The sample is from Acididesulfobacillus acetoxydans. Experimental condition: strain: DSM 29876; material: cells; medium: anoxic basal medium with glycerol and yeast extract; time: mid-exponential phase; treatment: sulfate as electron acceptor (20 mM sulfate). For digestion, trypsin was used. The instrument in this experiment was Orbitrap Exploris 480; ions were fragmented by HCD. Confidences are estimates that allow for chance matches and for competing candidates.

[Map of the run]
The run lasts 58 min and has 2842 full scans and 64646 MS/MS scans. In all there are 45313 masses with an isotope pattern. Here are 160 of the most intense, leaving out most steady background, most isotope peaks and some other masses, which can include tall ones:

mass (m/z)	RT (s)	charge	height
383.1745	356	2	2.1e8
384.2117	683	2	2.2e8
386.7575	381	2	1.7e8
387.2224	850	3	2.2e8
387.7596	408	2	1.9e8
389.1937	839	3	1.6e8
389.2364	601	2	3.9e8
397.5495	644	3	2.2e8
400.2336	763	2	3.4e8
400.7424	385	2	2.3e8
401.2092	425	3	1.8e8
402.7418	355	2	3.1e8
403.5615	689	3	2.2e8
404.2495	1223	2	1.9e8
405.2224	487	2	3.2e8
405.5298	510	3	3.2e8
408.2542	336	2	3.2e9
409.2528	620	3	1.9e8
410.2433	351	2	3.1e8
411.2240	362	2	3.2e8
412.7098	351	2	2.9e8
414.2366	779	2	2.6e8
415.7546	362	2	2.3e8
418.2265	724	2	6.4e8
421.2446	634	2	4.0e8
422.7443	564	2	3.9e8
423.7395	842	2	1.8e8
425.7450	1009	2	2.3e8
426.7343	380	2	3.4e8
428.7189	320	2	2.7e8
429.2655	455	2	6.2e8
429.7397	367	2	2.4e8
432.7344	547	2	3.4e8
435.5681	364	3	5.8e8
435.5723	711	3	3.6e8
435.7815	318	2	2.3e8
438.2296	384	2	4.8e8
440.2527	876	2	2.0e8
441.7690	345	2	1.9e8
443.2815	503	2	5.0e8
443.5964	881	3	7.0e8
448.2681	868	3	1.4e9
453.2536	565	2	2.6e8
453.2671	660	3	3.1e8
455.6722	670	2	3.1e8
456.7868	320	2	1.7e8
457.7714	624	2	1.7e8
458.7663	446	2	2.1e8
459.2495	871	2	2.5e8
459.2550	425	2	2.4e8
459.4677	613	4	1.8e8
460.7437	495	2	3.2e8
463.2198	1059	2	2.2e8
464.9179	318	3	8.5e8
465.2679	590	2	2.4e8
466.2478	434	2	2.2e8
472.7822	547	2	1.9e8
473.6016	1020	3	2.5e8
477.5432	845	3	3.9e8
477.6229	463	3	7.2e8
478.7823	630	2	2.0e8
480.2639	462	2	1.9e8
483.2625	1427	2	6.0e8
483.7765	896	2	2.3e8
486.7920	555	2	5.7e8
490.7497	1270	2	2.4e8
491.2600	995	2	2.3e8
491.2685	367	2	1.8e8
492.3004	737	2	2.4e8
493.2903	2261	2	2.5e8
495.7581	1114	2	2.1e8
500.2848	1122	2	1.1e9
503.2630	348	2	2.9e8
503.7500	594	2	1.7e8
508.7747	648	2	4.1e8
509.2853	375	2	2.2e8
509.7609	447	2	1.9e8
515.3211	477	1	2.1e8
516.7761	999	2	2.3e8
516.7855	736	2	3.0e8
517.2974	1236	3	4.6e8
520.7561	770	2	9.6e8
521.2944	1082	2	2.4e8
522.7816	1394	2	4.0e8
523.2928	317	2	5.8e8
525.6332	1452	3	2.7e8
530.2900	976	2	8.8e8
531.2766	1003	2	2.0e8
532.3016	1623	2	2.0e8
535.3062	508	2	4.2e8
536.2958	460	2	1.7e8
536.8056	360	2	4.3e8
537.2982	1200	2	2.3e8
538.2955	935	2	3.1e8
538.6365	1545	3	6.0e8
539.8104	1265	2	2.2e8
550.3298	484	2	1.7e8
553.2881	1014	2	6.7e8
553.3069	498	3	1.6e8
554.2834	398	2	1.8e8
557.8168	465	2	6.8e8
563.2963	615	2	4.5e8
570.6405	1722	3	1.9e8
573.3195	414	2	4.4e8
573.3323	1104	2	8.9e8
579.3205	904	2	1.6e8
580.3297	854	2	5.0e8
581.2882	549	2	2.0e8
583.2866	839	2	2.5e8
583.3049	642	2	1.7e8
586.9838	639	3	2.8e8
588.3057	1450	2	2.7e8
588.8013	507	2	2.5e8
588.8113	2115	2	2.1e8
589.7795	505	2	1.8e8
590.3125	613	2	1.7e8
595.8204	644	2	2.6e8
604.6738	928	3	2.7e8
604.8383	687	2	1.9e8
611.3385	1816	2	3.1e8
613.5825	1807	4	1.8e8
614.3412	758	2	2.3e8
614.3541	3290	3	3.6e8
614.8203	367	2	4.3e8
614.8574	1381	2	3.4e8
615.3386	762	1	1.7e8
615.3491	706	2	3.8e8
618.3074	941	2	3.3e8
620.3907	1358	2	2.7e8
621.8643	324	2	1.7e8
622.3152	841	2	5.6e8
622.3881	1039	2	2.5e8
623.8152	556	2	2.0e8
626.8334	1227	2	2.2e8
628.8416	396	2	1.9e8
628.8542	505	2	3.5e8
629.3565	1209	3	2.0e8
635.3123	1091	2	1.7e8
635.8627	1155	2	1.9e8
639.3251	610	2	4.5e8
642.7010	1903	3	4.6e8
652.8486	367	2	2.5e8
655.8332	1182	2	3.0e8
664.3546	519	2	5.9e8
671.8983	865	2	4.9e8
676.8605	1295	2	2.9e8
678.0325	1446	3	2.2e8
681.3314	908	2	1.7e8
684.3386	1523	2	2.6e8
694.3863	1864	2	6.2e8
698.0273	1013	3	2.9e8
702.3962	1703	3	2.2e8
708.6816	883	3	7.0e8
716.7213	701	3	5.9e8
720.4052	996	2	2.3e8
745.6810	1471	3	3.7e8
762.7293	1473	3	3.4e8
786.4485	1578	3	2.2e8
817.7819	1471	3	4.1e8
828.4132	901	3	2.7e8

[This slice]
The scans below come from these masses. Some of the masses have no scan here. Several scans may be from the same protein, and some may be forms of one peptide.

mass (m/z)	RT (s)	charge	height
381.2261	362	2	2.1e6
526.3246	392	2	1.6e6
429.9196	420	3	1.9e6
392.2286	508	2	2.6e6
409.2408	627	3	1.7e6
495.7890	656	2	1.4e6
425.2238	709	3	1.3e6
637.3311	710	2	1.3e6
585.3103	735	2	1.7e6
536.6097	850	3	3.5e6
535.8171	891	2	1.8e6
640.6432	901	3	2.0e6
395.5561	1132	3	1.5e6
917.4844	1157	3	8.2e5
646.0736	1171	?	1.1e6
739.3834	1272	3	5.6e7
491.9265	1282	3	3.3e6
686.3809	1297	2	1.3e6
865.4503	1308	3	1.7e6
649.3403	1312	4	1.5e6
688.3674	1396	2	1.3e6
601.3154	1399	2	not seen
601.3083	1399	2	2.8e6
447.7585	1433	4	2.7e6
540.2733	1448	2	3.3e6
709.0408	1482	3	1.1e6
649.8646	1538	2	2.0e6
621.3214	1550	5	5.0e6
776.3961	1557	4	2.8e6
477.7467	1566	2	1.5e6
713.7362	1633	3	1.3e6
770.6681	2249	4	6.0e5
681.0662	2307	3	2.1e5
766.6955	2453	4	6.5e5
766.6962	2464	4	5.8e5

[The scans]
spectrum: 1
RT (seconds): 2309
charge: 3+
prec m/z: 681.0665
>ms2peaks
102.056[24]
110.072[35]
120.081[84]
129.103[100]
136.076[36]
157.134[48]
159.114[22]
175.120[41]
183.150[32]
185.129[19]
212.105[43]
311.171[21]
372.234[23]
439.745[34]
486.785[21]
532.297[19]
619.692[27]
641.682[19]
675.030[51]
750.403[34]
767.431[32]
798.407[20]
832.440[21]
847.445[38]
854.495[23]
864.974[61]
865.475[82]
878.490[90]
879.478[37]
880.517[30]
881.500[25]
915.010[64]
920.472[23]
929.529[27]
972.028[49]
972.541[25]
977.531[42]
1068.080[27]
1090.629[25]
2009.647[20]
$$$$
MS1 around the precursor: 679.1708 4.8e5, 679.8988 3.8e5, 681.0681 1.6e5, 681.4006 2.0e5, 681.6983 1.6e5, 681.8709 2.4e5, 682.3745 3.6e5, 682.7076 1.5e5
Suggested sequence: AIPSIEQVIIVPYLRDSK
Confidence in the match: 85%
Protein: Acetoacetate-CoA ligase/acetate-CoA ligase (DEACI_0118, A0A8S0WDS1)
Ion assignments:
102.056: immonium E
129.103: y1-H2O
136.076: immonium Y
157.134: a2
185.129: b2
439.745: y7 2+
619.692: y16 3+
878.490: y7
880.517: y15 2+
977.531: y8
1090.629: y9

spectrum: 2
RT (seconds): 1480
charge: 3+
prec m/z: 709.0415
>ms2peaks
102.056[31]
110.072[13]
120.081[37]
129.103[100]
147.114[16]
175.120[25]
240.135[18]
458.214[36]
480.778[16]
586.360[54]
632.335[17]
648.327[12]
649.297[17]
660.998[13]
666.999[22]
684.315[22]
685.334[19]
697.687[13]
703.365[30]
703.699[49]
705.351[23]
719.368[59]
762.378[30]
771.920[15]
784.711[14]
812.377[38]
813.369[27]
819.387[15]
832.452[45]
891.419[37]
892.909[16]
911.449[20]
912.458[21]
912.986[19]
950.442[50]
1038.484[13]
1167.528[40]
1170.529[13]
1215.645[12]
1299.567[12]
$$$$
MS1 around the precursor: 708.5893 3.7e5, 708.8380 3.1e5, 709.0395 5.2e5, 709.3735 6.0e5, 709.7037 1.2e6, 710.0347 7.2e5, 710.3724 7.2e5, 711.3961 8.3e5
Suggested sequence: RWDPEQVEEEKIPALGTK
Confidence in the match: 90%
Protein: Polyamine aminopropyltransferase (speE, A0A8S0W6K7)
Ion assignments:
102.056: immonium E
129.103: y1-H2O
147.114: y1
458.214: b3
586.360: y6
684.315: b5
703.365: prec-NH3 3+
703.699: prec-NH3 3+ isotope
812.377: b6
911.449: b7
912.458: b7 isotope

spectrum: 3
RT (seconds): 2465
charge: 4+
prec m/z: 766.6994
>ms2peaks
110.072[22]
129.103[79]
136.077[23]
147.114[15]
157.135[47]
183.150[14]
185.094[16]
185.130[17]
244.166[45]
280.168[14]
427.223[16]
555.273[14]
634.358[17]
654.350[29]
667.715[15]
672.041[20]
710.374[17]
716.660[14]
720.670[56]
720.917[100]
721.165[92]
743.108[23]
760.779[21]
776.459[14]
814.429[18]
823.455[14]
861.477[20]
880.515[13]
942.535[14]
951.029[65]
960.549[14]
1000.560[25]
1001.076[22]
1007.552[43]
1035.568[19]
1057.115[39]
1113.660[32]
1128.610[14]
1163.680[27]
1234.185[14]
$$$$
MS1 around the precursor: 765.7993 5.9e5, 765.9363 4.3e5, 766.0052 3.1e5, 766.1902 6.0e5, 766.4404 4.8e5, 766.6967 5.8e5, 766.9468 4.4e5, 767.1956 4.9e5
Against scan 1, the neutral mass is about 1022.59 Da heavier. Shared peaks include scan 1's b2. Shifted by that mass, divided by the ion's charge: that scan's y7 2+ to 951.029 (y17 2+ here), y16 3+ to 960.549 (y26 3+ here).
Suggested sequence: AIPSIEQVIIVPYLRDSKVNSALAEIPK
Confidence in the match: 90%
Protein: Acetoacetate-CoA ligase/acetate-CoA ligase (DEACI_0118, A0A8S0WDS1)
Ion assignments:
129.103: y1-H2O
136.077: immonium Y
147.114: y1
157.135: a2
185.130: b2
244.166: y2
427.223: int. PSIE
634.358: y17 3+
654.350: int. PSIEQV
720.670: y26 4+
720.917: y26 4+ isotope
721.165: y26 4+ 2nd isotope
861.477: y23 3+
942.535: y9
951.029: y17 2+
960.549: y26 3+
1000.560: y18 2+
1057.115: y19 2+
1113.660: y20 2+

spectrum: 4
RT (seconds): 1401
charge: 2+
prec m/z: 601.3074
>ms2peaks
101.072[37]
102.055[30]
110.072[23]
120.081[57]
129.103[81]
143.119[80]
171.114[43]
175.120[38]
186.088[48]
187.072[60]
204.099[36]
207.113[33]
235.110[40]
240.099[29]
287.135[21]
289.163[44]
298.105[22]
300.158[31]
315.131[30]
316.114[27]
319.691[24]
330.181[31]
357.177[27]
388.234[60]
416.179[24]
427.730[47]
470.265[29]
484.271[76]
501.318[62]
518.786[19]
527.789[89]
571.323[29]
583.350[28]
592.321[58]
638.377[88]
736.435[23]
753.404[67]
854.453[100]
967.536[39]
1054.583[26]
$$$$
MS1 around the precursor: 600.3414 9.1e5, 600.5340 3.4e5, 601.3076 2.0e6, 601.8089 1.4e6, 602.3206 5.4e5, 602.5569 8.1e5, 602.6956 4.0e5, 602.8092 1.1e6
Suggested sequence: AVGELLTGQEQG
Confidence in the match: 90%
Protein: cysteine-S-conjugate beta-lyase (DEACI_1567, A0A8S0WG61)
Ion assignments:
101.072: immonium Q
102.055: immonium E
143.119: a2
171.114: b2
186.088: y2-H2O
187.072: y2-NH3
204.099: y2
287.135: int. TGQ
300.158: int. GEL
315.131: y3-H2O
316.114: y3-NH3
357.177: b4
416.179: int. TGQE
470.265: b5
583.350: b6
Probably co-isolated: FSLTDHLVGGR (2+, m/z 601.32): y1 175.120, b2 235.110, y3 289.163, y4 388.234, y5 501.318, y6 638.377, y7 753.404, y8 854.453, y9 967.536

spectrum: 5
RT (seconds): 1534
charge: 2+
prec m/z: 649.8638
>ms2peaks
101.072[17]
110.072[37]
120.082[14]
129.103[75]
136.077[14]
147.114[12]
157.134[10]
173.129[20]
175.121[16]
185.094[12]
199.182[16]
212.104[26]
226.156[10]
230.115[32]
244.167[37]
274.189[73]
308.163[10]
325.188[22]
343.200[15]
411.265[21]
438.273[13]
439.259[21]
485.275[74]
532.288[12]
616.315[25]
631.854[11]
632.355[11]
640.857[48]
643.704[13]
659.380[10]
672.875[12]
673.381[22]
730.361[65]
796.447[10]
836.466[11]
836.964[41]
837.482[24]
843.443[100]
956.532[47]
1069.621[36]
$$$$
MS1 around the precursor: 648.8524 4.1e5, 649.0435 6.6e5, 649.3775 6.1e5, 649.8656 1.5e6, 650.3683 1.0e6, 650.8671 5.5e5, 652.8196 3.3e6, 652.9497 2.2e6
Suggested sequence: QTLIINMPGSPK
Confidence in the match: 99%
Protein: Molybdenum cofactor synthesis protein (DEACI_0603, A0A8S0WMR7)
Ion assignments:
101.072: a1
129.103: y1-H2O
147.114: y1
185.094: int. SP
212.104: b2-H2O
226.156: y2-H2O
230.115: b2
244.167: y2
325.188: b3-H2O
343.200: b3
438.273: b4-H2O
439.259: b4-NH3
485.275: y5
616.315: y6
640.857: prec-H2O 2+
730.361: y7
796.447: b7-H2O
843.443: y8
956.532: y9
1069.621: y10

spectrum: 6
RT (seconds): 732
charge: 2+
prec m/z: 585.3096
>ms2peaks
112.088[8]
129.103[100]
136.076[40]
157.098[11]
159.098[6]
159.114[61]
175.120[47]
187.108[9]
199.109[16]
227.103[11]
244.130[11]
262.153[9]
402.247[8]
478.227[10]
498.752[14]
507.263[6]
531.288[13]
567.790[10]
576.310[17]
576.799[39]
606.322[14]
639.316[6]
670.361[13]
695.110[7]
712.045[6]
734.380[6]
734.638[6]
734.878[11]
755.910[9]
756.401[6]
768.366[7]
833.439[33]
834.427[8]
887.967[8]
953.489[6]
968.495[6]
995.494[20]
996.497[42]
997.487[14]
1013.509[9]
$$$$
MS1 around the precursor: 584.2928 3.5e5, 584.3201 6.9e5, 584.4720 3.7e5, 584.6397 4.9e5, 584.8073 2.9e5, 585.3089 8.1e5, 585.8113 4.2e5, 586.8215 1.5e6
Suggested sequence: GVYYRELNR
Confidence in the match: 98%
Protein: Glutamate synthase, alpha subunit, C-terminal (DEACI_1344, A0A8S0WX29)
Ion assignments:
112.088: immonium R-NH3
129.103: a2
136.076: immonium Y
157.098: b2
175.120: y1
402.247: y3
498.752: y7-NH3 2+
507.263: y7 2+
531.288: y4
576.310: prec-H2O 2+
576.799: prec-NH3 2+
639.316: b5
670.361: y5-NH3
768.366: b6
833.439: y6-NH3
995.494: b8
996.497: y7-NH3
1013.509: y7

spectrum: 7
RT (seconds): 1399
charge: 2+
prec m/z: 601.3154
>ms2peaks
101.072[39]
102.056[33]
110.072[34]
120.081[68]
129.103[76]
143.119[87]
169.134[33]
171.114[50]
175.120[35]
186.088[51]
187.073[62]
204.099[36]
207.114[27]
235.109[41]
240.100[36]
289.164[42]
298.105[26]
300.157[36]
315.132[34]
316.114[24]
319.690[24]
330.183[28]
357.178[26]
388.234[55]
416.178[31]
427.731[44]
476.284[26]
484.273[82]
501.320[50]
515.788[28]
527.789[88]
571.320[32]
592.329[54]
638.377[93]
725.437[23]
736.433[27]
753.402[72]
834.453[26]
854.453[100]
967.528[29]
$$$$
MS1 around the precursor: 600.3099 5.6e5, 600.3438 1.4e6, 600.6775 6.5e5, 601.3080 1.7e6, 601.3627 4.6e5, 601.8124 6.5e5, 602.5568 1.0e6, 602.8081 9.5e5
The same precursor as scan 4 and at about the same time. Shared peaks include scan 4's b2, b4 and y2.
Suggested sequence: AVGELLTGQEQG
Confidence in the match: 90%
Protein: cysteine-S-conjugate beta-lyase (DEACI_1567, A0A8S0WG61)
Ion assignments:
101.072: immonium Q
102.056: immonium E
143.119: a2
171.114: b2
186.088: y2-H2O
187.073: y2-NH3
204.099: y2
315.132: y3-H2O
316.114: y3-NH3
357.178: b4
Probably co-isolated: FSLTDHLVGGR (2+, m/z 601.32): y1 175.120, b2 235.109, y3 289.164, y6 638.377, y7 753.402, y8 854.453, y9 967.528

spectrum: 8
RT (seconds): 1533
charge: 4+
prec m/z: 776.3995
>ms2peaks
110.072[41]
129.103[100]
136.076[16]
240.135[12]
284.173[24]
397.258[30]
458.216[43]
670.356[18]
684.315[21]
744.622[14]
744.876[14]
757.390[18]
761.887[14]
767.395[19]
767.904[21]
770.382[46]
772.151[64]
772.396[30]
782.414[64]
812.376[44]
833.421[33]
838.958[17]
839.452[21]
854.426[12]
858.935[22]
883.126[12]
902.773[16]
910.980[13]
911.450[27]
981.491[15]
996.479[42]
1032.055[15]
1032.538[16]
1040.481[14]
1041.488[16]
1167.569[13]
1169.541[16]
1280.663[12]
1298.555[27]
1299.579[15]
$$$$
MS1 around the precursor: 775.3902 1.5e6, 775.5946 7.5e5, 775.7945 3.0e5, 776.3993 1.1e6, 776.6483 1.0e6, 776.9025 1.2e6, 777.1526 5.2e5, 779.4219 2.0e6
Compared with scan 2, this peptide measures about 977.47 Da heavier. Shared peaks include scan 2's b3, b5, b6 and b7.
Suggested sequence: RWDPEQVEEEKIPALGTKYYSADIHK
Confidence in the match: 99%
Protein: Polyamine aminopropyltransferase (speE, A0A8S0W6K7)
Ion assignments:
110.072: immonium H
129.103: y1-H2O
136.076: immonium Y
284.173: y2
397.258: y3
458.216: b3
670.356: y6
684.315: b5
757.390: b19 3+
770.382: b12 2+
772.151: prec-NH3 4+
772.396: prec-NH3 4+ isotope
782.414: y14 2+
812.376: b6
833.421: y7
838.958: y15 2+
854.426: b14 2+
902.773: b23 3+
910.980: b15 2+
911.450: b7
981.491: b17-NH3 2+
996.479: y8
1032.055: y18 2+
1040.481: b8
1041.488: b8 isotope
1169.541: b9
1298.555: b10

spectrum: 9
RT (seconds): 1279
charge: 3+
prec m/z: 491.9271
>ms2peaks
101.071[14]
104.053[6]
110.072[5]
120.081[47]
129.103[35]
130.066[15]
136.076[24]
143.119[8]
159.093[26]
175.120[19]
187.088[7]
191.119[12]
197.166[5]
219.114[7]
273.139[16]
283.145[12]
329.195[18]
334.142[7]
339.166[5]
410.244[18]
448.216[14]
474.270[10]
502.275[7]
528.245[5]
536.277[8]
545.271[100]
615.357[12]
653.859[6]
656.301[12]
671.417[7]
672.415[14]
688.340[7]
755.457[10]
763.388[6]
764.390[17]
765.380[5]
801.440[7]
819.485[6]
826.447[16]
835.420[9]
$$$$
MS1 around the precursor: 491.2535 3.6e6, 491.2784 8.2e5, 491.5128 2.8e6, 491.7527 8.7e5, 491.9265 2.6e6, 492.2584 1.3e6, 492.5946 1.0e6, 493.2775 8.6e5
Suggested sequence: MKEILWQPSGER
Confidence in the match: 99%
Protein: Acetoacetate-CoA ligase/acetate-CoA ligase (DEACI_0118, A0A8S0WDS1)
Ion assignments:
101.071: immonium Q
104.053: immonium M
159.093: immonium W
175.120: y1
273.139: y5 2+
448.216: y4
502.275: b4
528.245: y5-NH3
545.271: y5
615.357: b5
656.301: y6-NH3
801.440: b6

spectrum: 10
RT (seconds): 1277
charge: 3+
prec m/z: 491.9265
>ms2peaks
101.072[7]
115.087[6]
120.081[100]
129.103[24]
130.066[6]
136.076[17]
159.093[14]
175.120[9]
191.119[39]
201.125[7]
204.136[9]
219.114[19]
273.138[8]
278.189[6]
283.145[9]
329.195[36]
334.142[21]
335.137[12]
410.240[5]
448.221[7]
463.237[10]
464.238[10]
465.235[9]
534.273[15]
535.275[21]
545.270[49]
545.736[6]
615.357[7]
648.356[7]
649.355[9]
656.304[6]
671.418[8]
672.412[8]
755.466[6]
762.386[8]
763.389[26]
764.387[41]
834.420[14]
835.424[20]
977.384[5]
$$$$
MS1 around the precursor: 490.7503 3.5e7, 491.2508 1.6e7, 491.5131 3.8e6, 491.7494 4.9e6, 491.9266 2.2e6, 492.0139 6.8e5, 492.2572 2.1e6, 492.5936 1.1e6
The same precursor as scan 9 and at about the same time. Recurring here: scan 9's b5, y1, y4, y5 and y5 2+.
Suggested sequence: MKEILWQPSGER
Confidence in the match: 90%
Protein: Acetoacetate-CoA ligase/acetate-CoA ligase (DEACI_0118, A0A8S0WDS1)
Ion assignments:
101.072: immonium Q
159.093: immonium W
175.120: y1
273.138: y5 2+
448.221: y4
545.270: y5
615.357: b5
656.304: y6-NH3
Probably co-isolated: FADIAGAMGK (2+, m/z 490.75): y2 204.136, b2 219.114, b3 334.142, y5 463.237, y6 534.273, y8 762.386

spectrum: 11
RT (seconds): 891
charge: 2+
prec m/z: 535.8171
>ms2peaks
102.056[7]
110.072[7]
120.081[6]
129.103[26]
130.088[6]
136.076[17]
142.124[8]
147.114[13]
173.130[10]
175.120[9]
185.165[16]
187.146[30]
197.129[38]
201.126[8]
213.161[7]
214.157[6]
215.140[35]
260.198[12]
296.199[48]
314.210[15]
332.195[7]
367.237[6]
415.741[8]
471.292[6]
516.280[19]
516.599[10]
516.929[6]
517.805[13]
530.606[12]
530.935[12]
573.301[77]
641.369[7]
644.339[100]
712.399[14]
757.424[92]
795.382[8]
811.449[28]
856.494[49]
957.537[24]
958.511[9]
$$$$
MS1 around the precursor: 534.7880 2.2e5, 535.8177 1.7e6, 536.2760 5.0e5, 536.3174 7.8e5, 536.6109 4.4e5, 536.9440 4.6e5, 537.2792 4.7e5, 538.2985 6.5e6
Suggested sequence: ITVLAGPSGAGK
Confidence in the match: 99%
Protein: Small ribosomal subunit biogenesis GTPase RsgA (rsgA, A0A8S0X0T0)
Ion assignments:
129.103: y1-H2O
130.088: y1-NH3
147.114: y1
173.130: int. TV-CO
185.165: int. VL-CO
187.146: a2
197.129: b2-H2O
201.126: int. TV
213.161: int. VL
215.140: b2
296.199: b3-H2O
314.210: b3
332.195: y4
516.280: y6
573.301: y7
644.339: y8
757.424: y9
856.494: y10
957.537: y11

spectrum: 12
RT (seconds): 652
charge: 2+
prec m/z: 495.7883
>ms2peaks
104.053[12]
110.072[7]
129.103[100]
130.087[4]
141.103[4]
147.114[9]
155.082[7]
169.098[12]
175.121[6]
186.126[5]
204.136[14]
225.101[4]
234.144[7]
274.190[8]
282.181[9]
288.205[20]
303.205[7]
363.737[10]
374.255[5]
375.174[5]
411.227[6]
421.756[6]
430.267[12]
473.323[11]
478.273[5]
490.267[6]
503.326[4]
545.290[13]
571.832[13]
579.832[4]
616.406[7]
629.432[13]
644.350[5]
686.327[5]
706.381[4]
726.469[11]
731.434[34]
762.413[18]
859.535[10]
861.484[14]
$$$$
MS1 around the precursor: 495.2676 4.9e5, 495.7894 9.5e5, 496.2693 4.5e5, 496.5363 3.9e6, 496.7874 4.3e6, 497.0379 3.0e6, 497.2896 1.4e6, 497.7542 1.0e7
Suggested sequence: MKDLTVVGK
Confidence in the match: 99%
Protein: 4-hydroxybenzoyl-CoA reductase subunit alpha (DEACI_1793, A0A8S0X4W5)
Ion assignments:
104.053: immonium M
129.103: y1-H2O
130.087: y1-NH3
147.114: y1
186.126: y2-H2O
204.136: y2
303.205: y3
375.174: b3
421.756: y8-NH3 2+
430.267: y8 2+
503.326: y5
616.406: y6
731.434: y7
859.535: y8

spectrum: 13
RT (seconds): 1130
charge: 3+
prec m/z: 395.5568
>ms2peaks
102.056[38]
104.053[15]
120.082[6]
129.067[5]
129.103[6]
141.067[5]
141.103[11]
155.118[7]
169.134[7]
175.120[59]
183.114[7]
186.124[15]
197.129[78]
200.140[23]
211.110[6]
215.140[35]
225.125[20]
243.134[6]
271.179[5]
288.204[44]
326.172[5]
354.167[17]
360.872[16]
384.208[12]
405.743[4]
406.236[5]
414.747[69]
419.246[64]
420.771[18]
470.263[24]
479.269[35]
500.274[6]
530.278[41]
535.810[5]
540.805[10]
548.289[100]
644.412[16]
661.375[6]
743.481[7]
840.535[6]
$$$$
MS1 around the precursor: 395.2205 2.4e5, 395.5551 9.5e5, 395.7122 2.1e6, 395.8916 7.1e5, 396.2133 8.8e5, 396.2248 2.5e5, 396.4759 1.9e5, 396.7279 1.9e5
Suggested sequence: NIEPTIWRR
Confidence in the match: 98%
Protein: Plasmid pRiA4b ORF-3 protein (DEACI_1711, A0A8S0VY48)
Ion assignments:
102.056: immonium E
175.120: y1
200.140: a2
211.110: b2-NH3
405.743: y6-H2O 2+
406.236: y6-NH3 2+
414.747: y6 2+
470.263: y7-H2O 2+
479.269: y7 2+
500.274: y3-NH3
535.810: y8 2+

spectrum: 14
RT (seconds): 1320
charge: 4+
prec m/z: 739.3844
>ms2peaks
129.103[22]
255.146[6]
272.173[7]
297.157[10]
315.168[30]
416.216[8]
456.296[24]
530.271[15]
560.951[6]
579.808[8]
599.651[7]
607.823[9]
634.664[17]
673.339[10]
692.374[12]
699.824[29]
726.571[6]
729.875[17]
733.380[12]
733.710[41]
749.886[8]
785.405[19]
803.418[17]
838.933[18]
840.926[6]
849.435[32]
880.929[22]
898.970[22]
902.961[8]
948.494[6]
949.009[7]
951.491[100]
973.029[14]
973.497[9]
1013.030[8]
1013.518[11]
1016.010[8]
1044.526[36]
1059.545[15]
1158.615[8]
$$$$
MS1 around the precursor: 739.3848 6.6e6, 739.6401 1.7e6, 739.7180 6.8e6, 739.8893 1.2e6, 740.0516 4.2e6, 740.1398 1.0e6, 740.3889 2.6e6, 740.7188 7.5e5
Suggested sequence: FGREIMPVEVVQADGTRAPVKTDEGPR
Confidence in the match: 90%
Protein: Acetyl-CoA acetyltransferase (DEACI_1943, A0A8S0W7Y6)
Ion assignments:
255.146: y2-NH3
272.173: y2
416.216: b7 2+
530.271: b9 2+
579.808: b10 2+
599.651: y17 3+
692.374: y13 2+
749.886: y14 2+
785.405: y15 2+
840.926: y16-NH3 2+
849.435: y16 2+
898.970: y17 2+
948.494: y18 2+
1013.030: y19 2+
1059.545: b9
1158.615: b10

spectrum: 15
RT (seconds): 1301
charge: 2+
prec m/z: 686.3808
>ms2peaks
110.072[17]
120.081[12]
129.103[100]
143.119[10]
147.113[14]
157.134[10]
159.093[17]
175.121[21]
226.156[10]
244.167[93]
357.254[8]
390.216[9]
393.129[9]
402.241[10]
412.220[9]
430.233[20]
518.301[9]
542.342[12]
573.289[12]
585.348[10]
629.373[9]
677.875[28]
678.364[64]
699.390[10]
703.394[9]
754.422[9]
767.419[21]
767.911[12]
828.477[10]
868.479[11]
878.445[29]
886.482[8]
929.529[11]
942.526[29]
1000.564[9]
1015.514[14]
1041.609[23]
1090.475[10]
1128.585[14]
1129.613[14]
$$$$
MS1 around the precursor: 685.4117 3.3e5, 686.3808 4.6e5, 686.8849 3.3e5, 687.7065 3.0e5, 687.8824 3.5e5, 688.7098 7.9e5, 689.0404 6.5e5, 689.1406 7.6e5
Relative to scan 3, the neutral mass is about 1692.02 Da lighter. Recurring here: scan 3's y1, y2 and y9.
Suggested sequence: DSKVNSALAEIPK
Confidence in the match: 99%
Protein: Acetoacetate-CoA ligase/acetate-CoA ligase (DEACI_0118, A0A8S0WDS1)
Ion assignments:
129.103: y1-H2O
147.113: y1
226.156: y2-H2O
244.167: y2
357.254: y3
412.220: b4-H2O
430.233: b4
585.348: y11 2+
677.875: prec-NH3 2+
828.477: y8
942.526: y9
1015.514: b10
1041.609: y10
1128.585: b11

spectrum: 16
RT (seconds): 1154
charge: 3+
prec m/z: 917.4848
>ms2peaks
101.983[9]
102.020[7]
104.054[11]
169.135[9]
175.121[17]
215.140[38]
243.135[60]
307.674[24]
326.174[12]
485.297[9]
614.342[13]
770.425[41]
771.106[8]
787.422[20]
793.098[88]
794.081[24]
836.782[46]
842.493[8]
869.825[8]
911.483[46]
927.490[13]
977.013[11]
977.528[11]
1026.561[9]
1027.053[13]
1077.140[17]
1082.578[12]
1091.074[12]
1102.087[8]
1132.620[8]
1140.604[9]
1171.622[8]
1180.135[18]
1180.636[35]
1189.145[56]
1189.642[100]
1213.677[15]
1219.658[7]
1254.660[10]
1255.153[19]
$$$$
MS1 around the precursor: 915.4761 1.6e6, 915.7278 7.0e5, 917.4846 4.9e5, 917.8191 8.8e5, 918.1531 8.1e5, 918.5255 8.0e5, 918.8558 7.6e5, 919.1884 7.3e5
Suggested sequence: EIMPVEVVQADGTRAPVKTDEGPRR
Confidence in the match: 90%
Protein: Acetyl-CoA acetyltransferase (DEACI_1943, A0A8S0W7Y6)
Ion assignments:
104.054: immonium M
175.121: y1
215.140: a2
243.135: b2
307.674: y5 2+
326.174: int. PVE
485.297: y4
614.342: y5
770.425: y14 2+
793.098: y22 3+
836.782: y23 3+
911.483: prec-H2O 3+
927.490: y17 2+
977.013: y18 2+
1026.561: y19 2+
1082.578: y20-NH3 2+
1091.074: y20 2+
1140.604: y21 2+
1180.135: y22-H2O 2+
1180.636: y22-NH3 2+
1189.145: y22 2+
1189.642: y22 2+ isotope
1254.660: y23 2+
1255.153: y23 2+ isotope

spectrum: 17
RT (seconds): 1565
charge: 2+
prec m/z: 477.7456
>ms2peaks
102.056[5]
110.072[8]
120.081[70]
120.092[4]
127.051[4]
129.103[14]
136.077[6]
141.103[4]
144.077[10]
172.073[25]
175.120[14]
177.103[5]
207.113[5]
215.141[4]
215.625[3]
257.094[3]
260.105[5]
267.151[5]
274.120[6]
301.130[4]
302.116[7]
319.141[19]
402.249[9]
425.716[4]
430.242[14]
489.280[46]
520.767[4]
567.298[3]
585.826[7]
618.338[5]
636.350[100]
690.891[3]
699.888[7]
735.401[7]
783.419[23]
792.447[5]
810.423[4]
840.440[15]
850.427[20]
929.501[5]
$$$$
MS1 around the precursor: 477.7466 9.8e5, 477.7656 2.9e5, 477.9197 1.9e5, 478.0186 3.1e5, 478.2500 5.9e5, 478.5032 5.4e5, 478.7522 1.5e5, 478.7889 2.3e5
Suggested sequence: NGFFSNLR
Confidence in the match: 99%
Protein: Acetyl-CoA acetyltransferase (DEACI_1943, A0A8S0W7Y6)
Ion assignments:
120.081: immonium F
144.077: a2
172.073: b2
175.120: y1
301.130: b3-H2O
302.116: b3-NH3
319.141: b3
402.249: y3
489.280: y4
618.338: y5-H2O
636.350: y5
783.419: y6
840.440: y7

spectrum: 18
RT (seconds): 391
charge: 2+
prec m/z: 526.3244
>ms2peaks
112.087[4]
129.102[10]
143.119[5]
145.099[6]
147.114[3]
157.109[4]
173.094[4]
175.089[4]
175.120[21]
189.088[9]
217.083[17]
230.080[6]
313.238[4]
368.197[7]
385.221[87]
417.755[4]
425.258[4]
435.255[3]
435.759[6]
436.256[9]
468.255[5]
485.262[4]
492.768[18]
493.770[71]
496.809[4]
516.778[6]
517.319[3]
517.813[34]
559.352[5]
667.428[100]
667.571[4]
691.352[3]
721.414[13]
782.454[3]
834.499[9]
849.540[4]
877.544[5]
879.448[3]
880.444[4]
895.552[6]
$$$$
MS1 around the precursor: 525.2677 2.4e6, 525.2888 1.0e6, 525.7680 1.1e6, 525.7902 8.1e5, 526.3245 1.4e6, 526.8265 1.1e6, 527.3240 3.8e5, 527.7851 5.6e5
Suggested sequence: RLDPKPGLR
Confidence in the match: 99%
Protein: DNA-directed RNA polymerase (DEACI_0314, A0A8S0XUS4)
Ion assignments:
112.087: immonium R-NH3
157.109: y1-H2O
175.120: y1
368.197: b3-NH3
385.221: b3
517.319: prec-H2O 2+
517.813: prec-NH3 2+
667.428: y6
782.454: y7

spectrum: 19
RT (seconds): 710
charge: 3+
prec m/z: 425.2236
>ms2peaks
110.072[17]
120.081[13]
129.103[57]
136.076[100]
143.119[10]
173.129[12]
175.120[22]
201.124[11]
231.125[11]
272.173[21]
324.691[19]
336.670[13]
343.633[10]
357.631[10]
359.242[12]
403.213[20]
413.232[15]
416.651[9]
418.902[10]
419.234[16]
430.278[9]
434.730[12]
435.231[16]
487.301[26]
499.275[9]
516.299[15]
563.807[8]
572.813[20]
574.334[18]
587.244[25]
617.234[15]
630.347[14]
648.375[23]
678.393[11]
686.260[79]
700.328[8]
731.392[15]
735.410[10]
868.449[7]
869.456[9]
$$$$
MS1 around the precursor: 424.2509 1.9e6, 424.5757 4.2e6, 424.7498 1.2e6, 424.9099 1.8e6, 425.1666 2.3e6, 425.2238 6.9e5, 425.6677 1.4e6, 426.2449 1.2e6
Suggested sequence: GEREDLSGAALR
Confidence in the match: 99%
Protein: Molybdenum cofactor synthesis protein (DEACI_0603, A0A8S0WMR7)
Ion assignments:
175.120: y1
359.242: y3
430.278: y4
487.301: y5
574.334: y6
587.244: b5
700.328: b6
Probably co-isolated: KFKHTNIMPR (3+, m/z 424.58): y2 272.173, y3 403.213, y4 516.299, y6 731.392, y7 868.449

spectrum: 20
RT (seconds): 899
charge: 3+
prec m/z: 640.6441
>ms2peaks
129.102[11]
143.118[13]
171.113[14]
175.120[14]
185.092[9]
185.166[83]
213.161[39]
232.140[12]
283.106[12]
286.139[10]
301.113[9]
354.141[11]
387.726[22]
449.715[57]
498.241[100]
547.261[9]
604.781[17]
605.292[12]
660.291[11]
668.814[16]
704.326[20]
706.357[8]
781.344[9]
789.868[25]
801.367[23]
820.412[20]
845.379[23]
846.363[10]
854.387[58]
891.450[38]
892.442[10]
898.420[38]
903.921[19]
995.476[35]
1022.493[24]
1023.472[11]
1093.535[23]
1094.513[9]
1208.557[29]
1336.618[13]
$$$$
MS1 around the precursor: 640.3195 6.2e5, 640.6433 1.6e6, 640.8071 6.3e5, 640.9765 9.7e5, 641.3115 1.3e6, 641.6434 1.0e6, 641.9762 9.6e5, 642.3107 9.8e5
Suggested sequence: IVEGNAQDAMANTMNKGR
Confidence in the match: 99%
Protein: Glutamate synthase, alpha subunit, C-terminal (DEACI_1344, A0A8S0WX29)
Ion assignments:
175.120: y1
185.166: a2
213.161: b2
232.140: y2
286.139: int. VEG
547.261: y10 2+
604.781: y11 2+
660.291: y12-NH3 2+
668.814: y12 2+
704.326: y13 2+
781.344: y15-NH3 2+
789.868: y15 2+
820.412: y7
845.379: y16-H2O 2+
854.387: y16 2+
891.450: y8
898.420: b9
903.921: y17 2+
1022.493: y9
1093.535: y10
1208.557: y11
1336.618: y12

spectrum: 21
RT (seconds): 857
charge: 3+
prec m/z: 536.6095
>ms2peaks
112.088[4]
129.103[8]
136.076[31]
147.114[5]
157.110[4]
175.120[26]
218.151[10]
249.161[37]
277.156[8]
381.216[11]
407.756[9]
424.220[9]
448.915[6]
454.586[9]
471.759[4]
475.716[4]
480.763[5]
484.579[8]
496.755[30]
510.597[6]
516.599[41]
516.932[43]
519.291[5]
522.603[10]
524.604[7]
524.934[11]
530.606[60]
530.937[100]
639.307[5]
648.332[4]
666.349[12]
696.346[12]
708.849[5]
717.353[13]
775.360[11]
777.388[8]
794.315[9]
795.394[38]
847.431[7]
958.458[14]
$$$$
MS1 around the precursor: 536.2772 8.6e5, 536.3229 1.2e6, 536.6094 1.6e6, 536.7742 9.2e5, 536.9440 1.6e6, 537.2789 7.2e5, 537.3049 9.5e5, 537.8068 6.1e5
Suggested sequence: MDREFDRVVERR
Confidence in the match: 90%
Protein: cysteine-S-conjugate beta-lyase (DEACI_1567, A0A8S0WG61)
Ion assignments:
112.088: immonium R-NH3
157.110: y1-H2O
175.120: y1
407.756: y6 2+
454.586: y10 3+
475.716: b7 2+
530.606: prec-H2O 3+
530.937: prec-NH3 3+
639.307: b10 2+
708.849: b11-NH3 2+
717.353: b11 2+
794.315: b6

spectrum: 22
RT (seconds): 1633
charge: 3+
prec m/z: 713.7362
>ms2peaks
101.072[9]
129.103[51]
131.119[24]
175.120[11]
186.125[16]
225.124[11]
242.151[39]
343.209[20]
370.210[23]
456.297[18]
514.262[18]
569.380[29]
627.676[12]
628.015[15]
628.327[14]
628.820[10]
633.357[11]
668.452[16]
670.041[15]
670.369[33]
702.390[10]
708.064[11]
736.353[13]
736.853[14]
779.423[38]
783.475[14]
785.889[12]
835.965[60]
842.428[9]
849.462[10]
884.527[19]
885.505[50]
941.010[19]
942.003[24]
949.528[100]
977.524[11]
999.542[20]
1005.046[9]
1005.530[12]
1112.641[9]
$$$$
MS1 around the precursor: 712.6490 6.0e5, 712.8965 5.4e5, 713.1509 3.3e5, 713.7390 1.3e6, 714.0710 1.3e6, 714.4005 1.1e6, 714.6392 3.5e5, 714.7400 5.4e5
Suggested sequence: LQQVLQMVKDRIQQQQR
Confidence in the match: 90%
Protein: FlxA-like protein (DEACI_2792, A0A8S0Y4X2)
Ion assignments:
101.072: immonium Q
175.120: y1
225.124: b2-NH3
242.151: b2
370.210: b3
633.357: y15 3+
708.064: prec-NH3 3+
779.423: y12 2+
835.965: y13 2+
885.505: y14 2+
941.010: y15-NH3 2+
949.528: y15 2+
1005.046: y16-NH3 2+
Probably co-isolated: GKAWKFGHDIDTDVIIPAR (3+, m/z 713.72): b2 186.125, y3 343.209, y4 456.297, y5 569.380, y6 668.452, y7 783.475, y8 884.527, y10 1112.641

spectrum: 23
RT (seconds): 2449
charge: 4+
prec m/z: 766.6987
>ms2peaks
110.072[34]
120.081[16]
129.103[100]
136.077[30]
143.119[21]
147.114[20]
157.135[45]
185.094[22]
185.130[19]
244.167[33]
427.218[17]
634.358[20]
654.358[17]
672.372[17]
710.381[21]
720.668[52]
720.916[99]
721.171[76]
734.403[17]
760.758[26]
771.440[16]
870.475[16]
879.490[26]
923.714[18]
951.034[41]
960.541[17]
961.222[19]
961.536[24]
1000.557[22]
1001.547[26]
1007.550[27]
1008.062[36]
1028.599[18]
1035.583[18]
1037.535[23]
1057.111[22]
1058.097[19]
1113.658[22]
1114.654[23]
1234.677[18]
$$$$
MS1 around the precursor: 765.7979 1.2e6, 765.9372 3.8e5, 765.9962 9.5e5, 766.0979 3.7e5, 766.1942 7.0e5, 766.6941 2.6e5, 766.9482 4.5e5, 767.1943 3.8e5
The same precursor as scan 3 and at about the same time. Shared peaks include that scan's b2, y1, y2, y17 2+, y17 3+, y19 2+, y20 2+ and y26 4+.
Suggested sequence: AIPSIEQVIIVPYLRDSKVNSALAEIPK
Confidence in the match: 90%
Protein: Acetoacetate-CoA ligase/acetate-CoA ligase (DEACI_0118, A0A8S0WDS1)
Ion assignments:
129.103: y1-H2O
136.077: immonium Y
147.114: y1
157.135: a2
185.130: b2
244.167: y2
427.218: int. PSIE
634.358: y17 3+
720.668: y26 4+
720.916: y26 4+ isotope
721.171: y26 4+ 2nd isotope
951.034: y17 2+
1057.111: y19 2+
1113.658: y20 2+

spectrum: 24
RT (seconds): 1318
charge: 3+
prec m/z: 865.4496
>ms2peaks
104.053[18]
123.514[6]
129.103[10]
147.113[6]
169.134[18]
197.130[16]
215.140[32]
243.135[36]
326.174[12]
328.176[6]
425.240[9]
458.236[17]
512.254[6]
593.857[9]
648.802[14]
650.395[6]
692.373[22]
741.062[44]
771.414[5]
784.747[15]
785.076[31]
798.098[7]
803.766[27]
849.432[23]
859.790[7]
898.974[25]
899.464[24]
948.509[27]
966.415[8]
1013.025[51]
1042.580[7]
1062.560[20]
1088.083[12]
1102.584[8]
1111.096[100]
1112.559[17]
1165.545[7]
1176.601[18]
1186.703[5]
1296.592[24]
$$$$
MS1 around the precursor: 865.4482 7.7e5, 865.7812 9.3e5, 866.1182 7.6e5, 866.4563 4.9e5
Compared with scan 16, this peptide measures about 156.11 Da lighter. Recurring here: scan 16's b2. Moved by the same mass, divided by the ion's charge: scan 16's y5 to 458.236 (y4 here), y14 2+ to 692.373 (y13 2+ here), y17 2+ to 849.432 (y16 2+ here), y18 2+ to 898.974 (y17 2+ here), y19 2+ to 948.509 (y18 2+ here).
Suggested sequence: EIMPVEVVQADGTRAPVKTDEGPR
Confidence in the match: 90%
Protein: Acetyl-CoA acetyltransferase (DEACI_1943, A0A8S0W7Y6)
Ion assignments:
104.053: immonium M
169.134: int. PV-CO
197.130: int. PV
215.140: a2
243.135: b2
326.174: int. PVE
425.240: int. PVEV
458.236: y4
692.373: y13 2+
741.062: y21 3+
849.432: y16 2+
898.974: y17 2+
948.509: y18 2+
1013.025: y19 2+
1062.560: y20 2+
1102.584: y21-NH3 2+
1111.096: y21 2+
1176.601: y22 2+

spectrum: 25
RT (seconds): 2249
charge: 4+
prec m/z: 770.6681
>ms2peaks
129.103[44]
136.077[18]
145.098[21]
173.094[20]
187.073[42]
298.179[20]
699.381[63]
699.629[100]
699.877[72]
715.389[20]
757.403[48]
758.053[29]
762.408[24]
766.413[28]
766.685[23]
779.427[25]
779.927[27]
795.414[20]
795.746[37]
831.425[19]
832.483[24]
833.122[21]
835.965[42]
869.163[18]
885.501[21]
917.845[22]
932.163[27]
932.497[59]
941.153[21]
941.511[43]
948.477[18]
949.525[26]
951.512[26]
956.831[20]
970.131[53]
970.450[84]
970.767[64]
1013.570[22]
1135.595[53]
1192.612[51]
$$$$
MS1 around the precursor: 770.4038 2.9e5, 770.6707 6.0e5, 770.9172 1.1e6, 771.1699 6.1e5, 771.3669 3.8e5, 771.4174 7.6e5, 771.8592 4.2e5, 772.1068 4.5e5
Compared with scan 22, the neutral mass is about 940.46 Da heavier. The peaks in common include scan 22's y12 2+, y13 2+, y14 2+ and y15 2+.
Suggested sequence: NGSAQQVQKLQQVLQMVKDRIQQQQR
Confidence in the match: 60%
Protein: FlxA-like protein (DEACI_2792, A0A8S0Y4X2), if the peptide is right
Ion assignments:
715.389: y11 2+
766.413: prec-NH3 4+
779.427: y12 2+
779.927: y12 2+ isotope
835.965: y13 2+
885.501: y14 2+
932.497: b17-NH3 2+
949.525: y15 2+
1013.570: y16 2+

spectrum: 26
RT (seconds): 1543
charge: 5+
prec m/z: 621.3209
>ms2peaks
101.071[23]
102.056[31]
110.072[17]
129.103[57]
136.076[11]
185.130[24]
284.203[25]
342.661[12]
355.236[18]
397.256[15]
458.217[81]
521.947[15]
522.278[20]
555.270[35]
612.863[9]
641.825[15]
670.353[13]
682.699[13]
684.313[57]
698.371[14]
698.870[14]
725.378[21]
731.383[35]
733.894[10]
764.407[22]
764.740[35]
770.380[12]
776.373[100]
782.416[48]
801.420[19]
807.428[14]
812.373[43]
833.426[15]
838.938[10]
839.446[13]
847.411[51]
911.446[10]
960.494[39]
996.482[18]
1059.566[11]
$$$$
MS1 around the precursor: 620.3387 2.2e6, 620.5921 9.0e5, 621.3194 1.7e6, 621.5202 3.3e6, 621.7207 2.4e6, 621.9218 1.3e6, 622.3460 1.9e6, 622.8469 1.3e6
The same neutral mass as scan 8, at another charge and at about the same time. The peaks in common include that scan's b6, b7, b12 2+, y3, y6, y7, y8 and y14 2+.
Suggested sequence: RWDPEQVEEEKIPALGTKYYSADIHK
Confidence in the match: 99%
Protein: Polyamine aminopropyltransferase (speE, A0A8S0W6K7)
Ion assignments:
101.071: immonium Q
102.056: immonium E
110.072: immonium H
129.103: y1-H2O
136.076: immonium Y
185.130: int. AL
342.661: b5 2+
397.256: y3
458.217: b3
521.947: y14 3+
522.278: y14 3+ isotope
555.270: b4
641.825: y11 2+
670.353: y6
684.313: b5
698.371: y12 2+
698.870: y12 2+ isotope
725.378: y13-NH3 2+
731.383: y19 3+
733.894: y13 2+
764.407: y20 3+
764.740: y20 3+ isotope
770.380: b12 2+
782.416: y14 2+
812.373: b6
833.426: y7
911.446: b7
996.482: y8

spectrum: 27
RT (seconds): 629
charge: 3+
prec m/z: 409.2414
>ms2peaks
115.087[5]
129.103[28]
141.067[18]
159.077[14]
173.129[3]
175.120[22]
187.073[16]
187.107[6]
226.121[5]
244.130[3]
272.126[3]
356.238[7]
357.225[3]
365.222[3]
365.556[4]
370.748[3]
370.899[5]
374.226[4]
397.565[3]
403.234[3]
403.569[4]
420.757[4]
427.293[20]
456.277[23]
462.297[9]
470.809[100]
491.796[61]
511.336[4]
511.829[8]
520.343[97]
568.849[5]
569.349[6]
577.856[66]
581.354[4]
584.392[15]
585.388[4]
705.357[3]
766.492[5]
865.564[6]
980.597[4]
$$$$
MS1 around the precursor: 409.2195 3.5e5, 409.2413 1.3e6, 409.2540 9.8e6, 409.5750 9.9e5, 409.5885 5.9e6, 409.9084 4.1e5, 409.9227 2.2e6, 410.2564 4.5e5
Suggested sequence: DKAAELGLRPR
Confidence in the match: 99%
Protein: Acetyl-CoA acetyltransferase (DEACI_1943, A0A8S0W7Y6)
Ion assignments:
175.120: y1
226.121: b2-H2O
244.130: b2
272.126: int. AAE
356.238: y6 2+
370.899: y10 3+
403.234: prec-H2O 3+
403.569: prec-NH3 3+
420.757: y7 2+
456.277: y8 2+
491.796: y9 2+
581.354: y5-NH3

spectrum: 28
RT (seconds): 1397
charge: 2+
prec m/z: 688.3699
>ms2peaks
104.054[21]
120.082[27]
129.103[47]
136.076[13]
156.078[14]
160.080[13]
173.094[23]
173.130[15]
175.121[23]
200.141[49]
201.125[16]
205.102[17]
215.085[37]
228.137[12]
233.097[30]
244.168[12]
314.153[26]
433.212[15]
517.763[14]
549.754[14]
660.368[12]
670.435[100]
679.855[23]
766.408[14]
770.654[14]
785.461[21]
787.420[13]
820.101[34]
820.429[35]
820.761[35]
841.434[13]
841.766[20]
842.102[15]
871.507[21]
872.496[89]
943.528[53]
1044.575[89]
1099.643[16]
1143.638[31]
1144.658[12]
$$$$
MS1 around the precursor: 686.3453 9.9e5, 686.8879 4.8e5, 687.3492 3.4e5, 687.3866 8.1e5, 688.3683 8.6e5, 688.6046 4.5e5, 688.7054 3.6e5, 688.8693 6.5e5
Suggested sequence: MTVTASDPTLLAR
Confidence in the match: 99%
Protein: FlxA-like protein (DEACI_2792, A0A8S0Y4X2)
Ion assignments:
104.054: immonium M
173.094: int. TA
173.130: int. TV-CO
175.121: y1
201.125: int. TV
205.102: a2
215.085: b2-H2O
233.097: b2
314.153: b3-H2O
433.212: b4
670.435: y6
679.855: prec-NH3 2+
785.461: y7
872.496: y8
943.528: y9
1044.575: y10
1143.638: y11

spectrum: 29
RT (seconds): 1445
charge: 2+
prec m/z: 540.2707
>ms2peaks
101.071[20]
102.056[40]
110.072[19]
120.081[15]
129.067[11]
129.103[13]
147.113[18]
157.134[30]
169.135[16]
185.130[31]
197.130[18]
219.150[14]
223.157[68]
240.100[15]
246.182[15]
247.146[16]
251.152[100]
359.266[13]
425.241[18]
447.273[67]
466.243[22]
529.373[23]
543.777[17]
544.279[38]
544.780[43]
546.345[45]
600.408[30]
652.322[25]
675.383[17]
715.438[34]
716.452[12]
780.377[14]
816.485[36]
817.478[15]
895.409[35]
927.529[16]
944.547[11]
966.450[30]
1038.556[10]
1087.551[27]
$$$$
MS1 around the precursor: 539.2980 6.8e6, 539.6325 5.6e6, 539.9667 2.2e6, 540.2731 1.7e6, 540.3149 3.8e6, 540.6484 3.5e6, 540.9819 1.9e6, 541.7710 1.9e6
Suggested sequence: IADQWGFSR
Confidence in the match: 99%
Protein: Acetyl-CoA acetyltransferase (DEACI_1943, A0A8S0W7Y6)
Ion assignments:
101.071: immonium Q
120.081: immonium F
157.134: a2
185.130: b2
466.243: y4
652.322: y5
780.377: y6
895.409: y7
966.450: y8
Probably co-isolated: HIPVVEQTDAGLLVK (3+, m/z 540.31): y1 147.113, y2 246.182, b2 251.152, y3 359.266, b4 447.273, y5 529.373, b5 546.345, y6 600.408, b6 675.383, y7 715.438, y8 816.485, y9 944.547

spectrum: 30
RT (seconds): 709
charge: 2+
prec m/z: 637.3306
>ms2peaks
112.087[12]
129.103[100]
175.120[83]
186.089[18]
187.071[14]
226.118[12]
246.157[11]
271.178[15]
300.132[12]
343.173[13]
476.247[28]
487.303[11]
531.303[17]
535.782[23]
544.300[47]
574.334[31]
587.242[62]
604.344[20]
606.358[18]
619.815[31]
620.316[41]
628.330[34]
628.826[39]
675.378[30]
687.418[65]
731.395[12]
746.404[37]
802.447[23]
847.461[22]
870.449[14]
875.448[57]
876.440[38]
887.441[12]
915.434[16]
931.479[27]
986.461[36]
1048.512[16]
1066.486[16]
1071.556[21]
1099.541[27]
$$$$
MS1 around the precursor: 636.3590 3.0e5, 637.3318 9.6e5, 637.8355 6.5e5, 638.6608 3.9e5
Same neutral mass as scan 19, at another charge and at about the same time. Shared peaks include scan 19's b5, y1, y5 and y6.
Suggested sequence: GEREDLSGAALR
Confidence in the match: 99%
Protein: Molybdenum cofactor synthesis protein (DEACI_0603, A0A8S0WMR7)
Ion assignments:
112.087: immonium R-NH3
175.120: y1
187.071: b2
271.178: y2-NH3
343.173: b3
487.303: y5
535.782: y10-NH3 2+
544.300: y10 2+
574.334: y6
587.242: b5
628.330: prec-H2O 2+
628.826: prec-NH3 2+
687.418: y7
802.447: y8
915.434: b9
931.479: y9
986.461: b10
1099.541: b11
Probably co-isolated: AYFREVGNETAAKTEAR (3+, m/z 638.33): y2 246.157, y4 476.247, y5 604.344, y6 675.378, y8 847.461

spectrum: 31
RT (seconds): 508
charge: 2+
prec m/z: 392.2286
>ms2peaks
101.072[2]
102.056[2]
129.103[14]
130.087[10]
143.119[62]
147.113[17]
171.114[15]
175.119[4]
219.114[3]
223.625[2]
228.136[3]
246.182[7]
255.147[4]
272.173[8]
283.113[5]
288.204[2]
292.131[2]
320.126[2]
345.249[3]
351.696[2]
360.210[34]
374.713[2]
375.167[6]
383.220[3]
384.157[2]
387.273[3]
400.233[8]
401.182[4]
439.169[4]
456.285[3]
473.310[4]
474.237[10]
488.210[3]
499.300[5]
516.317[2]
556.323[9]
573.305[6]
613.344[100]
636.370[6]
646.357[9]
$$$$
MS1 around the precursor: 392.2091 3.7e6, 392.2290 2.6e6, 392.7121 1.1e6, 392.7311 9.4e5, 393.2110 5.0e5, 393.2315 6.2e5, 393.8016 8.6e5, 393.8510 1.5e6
Suggested sequence: GLGGVQPR
Confidence in the match: 99%
Protein: 4-hydroxybenzoyl-CoA reductase subunit alpha (DEACI_1793, A0A8S0X4W5)
Ion assignments:
101.072: immonium Q
143.119: a2
171.114: b2
175.119: y1
228.136: b3
255.147: y2-NH3
272.173: y2
383.220: prec-H2O 2+
400.233: y3
499.300: y4
556.323: y5
613.344: y6

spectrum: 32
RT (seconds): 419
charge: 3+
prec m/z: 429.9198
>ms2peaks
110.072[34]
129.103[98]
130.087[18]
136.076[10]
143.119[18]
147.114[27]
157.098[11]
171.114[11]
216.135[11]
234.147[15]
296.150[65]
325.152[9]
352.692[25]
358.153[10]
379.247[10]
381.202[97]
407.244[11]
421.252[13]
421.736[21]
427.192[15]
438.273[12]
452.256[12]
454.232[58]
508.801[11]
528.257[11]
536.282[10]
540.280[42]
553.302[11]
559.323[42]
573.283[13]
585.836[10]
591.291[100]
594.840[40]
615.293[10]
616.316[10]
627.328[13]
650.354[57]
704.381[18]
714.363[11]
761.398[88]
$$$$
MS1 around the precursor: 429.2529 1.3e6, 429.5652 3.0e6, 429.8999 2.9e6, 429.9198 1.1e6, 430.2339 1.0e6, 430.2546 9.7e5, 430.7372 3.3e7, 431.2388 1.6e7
Suggested sequence: VATIEKVESRR
Confidence in the match: 90%
Protein: Small ribosomal subunit biogenesis GTPase RsgA (rsgA, A0A8S0X0T0)
Ion assignments:
143.119: a2
171.114: b2
452.256: y7 2+
508.801: y8 2+
559.323: y9 2+
585.836: y10-H2O 2+
594.840: y10 2+
Probably co-isolated: VGIHGYSK (2+, m/z 430.74): y1 147.114, b2 157.098, y2 234.147, b4 407.244, y4 454.232, y5 591.291, b6 627.328, y6 704.381, b7 714.363, y7 761.398

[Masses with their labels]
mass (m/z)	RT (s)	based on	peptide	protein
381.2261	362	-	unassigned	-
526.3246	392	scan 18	RLDPKPGLR	DNA-directed RNA polymerase (A0A8S0XUS4)
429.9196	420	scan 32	VATIEKVESRR	rsgA
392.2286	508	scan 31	GLGGVQPR	4-hydroxybenzoyl-CoA reductase subunit alpha (A0A8S0X4W5)
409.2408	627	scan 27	DKAAELGLRPR	Acetyl-CoA acetyltransferase (A0A8S0W7Y6)
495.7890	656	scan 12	MKDLTVVGK	4-hydroxybenzoyl-CoA reductase subunit alpha (A0A8S0X4W5)
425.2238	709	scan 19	GEREDLSGAALR	Molybdenum cofactor synthesis protein (A0A8S0WMR7)
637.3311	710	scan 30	GEREDLSGAALR	Molybdenum cofactor synthesis protein (A0A8S0WMR7)
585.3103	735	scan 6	GVYYRELNR	Glutamate synthase, alpha subunit, C-terminal (A0A8S0WX29)
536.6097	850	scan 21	MDREFDRVVERR	cysteine-S-conjugate beta-lyase (A0A8S0WG61)
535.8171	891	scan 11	ITVLAGPSGAGK	rsgA
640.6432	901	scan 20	IVEGNAQDAMANTMNKGR	Glutamate synthase, alpha subunit, C-terminal (A0A8S0WX29)
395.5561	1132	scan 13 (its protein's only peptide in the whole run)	NIEPTIWRR	Plasmid pRiA4b ORF-3 protein (A0A8S0VY48) (rests on one peptide)
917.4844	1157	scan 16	EIMPVEVVQADGTRAPVKTDEGPRR	Acetyl-CoA acetyltransferase (A0A8S0W7Y6)
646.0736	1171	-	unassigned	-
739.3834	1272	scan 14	FGREIMPVEVVQADGTRAPVKTDEGPR	Acetyl-CoA acetyltransferase (A0A8S0W7Y6)
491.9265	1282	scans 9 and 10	MKEILWQPSGER	Acetoacetate-CoA ligase/acetate-CoA ligase (A0A8S0WDS1)
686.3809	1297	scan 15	DSKVNSALAEIPK	Acetoacetate-CoA ligase/acetate-CoA ligase (A0A8S0WDS1)
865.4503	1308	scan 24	EIMPVEVVQADGTRAPVKTDEGPR	Acetyl-CoA acetyltransferase (A0A8S0W7Y6)
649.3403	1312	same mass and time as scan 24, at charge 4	EIMPVEVVQADGTRAPVKTDEGPR	Acetyl-CoA acetyltransferase (A0A8S0W7Y6)
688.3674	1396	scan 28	MTVTASDPTLLAR	FlxA-like protein (A0A8S0Y4X2)
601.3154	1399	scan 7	AVGELLTGQEQG	cysteine-S-conjugate beta-lyase (A0A8S0WG61)
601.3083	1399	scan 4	AVGELLTGQEQG	cysteine-S-conjugate beta-lyase (A0A8S0WG61)
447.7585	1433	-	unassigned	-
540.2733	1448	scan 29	IADQWGFSR	Acetyl-CoA acetyltransferase (A0A8S0W7Y6)
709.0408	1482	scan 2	RWDPEQVEEEKIPALGTK	speE
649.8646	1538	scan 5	QTLIINMPGSPK	Molybdenum cofactor synthesis protein (A0A8S0WMR7)
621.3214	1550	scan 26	RWDPEQVEEEKIPALGTKYYSADIHK	speE
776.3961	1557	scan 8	RWDPEQVEEEKIPALGTKYYSADIHK	speE
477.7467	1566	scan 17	NGFFSNLR	Acetyl-CoA acetyltransferase (A0A8S0W7Y6)
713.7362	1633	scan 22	LQQVLQMVKDRIQQQQR	FlxA-like protein (A0A8S0Y4X2)
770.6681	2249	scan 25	NGSAQQVQKLQQVLQMVKDRIQQQQR (uncertain)	FlxA-like protein (A0A8S0Y4X2), if the peptide is right
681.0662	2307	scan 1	AIPSIEQVIIVPYLRDSK	Acetoacetate-CoA ligase/acetate-CoA ligase (A0A8S0WDS1)
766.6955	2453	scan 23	AIPSIEQVIIVPYLRDSKVNSALAEIPK	Acetoacetate-CoA ligase/acetate-CoA ligase (A0A8S0WDS1)
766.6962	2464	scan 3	AIPSIEQVIIVPYLRDSKVNSALAEIPK	Acetoacetate-CoA ligase/acetate-CoA ligase (A0A8S0WDS1)

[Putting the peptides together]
- Scans 1, 3, 9, 10, 15 and 23: 4 peptides of Acetoacetate-CoA ligase/acetate-CoA ligase (DEACI_0118, A0A8S0WDS1). These scans cover residues 1-12 and 215-242 of its 735 residues.
- Scans 2, 8 and 26: 2 peptides of Polyamine aminopropyltransferase (speE, A0A8S0W6K7). These scans cover residues 237-262 of its 276 residues.
- Scans 4, 7 and 21: 2 peptides of cysteine-S-conjugate beta-lyase (DEACI_1567, A0A8S0WG61). These scans cover residues 1-12 and 386-397 of its 397 residues.
- Scans 5, 19 and 30: 2 peptides of Molybdenum cofactor synthesis protein (DEACI_0603, A0A8S0WMR7). These scans cover residues 16-27 and 122-133 of its 167 residues.
- Scans 6 and 20: 2 peptides of Glutamate synthase, alpha subunit, C-terminal (DEACI_1344, A0A8S0WX29). These scans cover residues 8-16 and 70-87 of its 246 residues.
- Scans 11 and 32: 2 peptides of Small ribosomal subunit biogenesis GTPase RsgA (rsgA, A0A8S0X0T0). These scans cover residues 52-62 and 158-169 of its 290 residues.
- Scans 12 and 31: 2 peptides of 4-hydroxybenzoyl-CoA reductase subunit alpha (DEACI_1793, A0A8S0X4W5). These scans cover residues 1-9 and 354-361 of its 766 residues.
- Scans 14, 16, 17, 24, 27 and 29: 6 peptides of Acetyl-CoA acetyltransferase (DEACI_1943, A0A8S0W7Y6). These scans cover residues 14-21, 149-157, 180-207 and 248-258 of its 379 residues.
- Scans 22 and 28: 2 peptides of FlxA-like protein (DEACI_2792, A0A8S0Y4X2). These scans cover residues 27-39 and 64-80 of its 114 residues. Scan 25 may belong here too.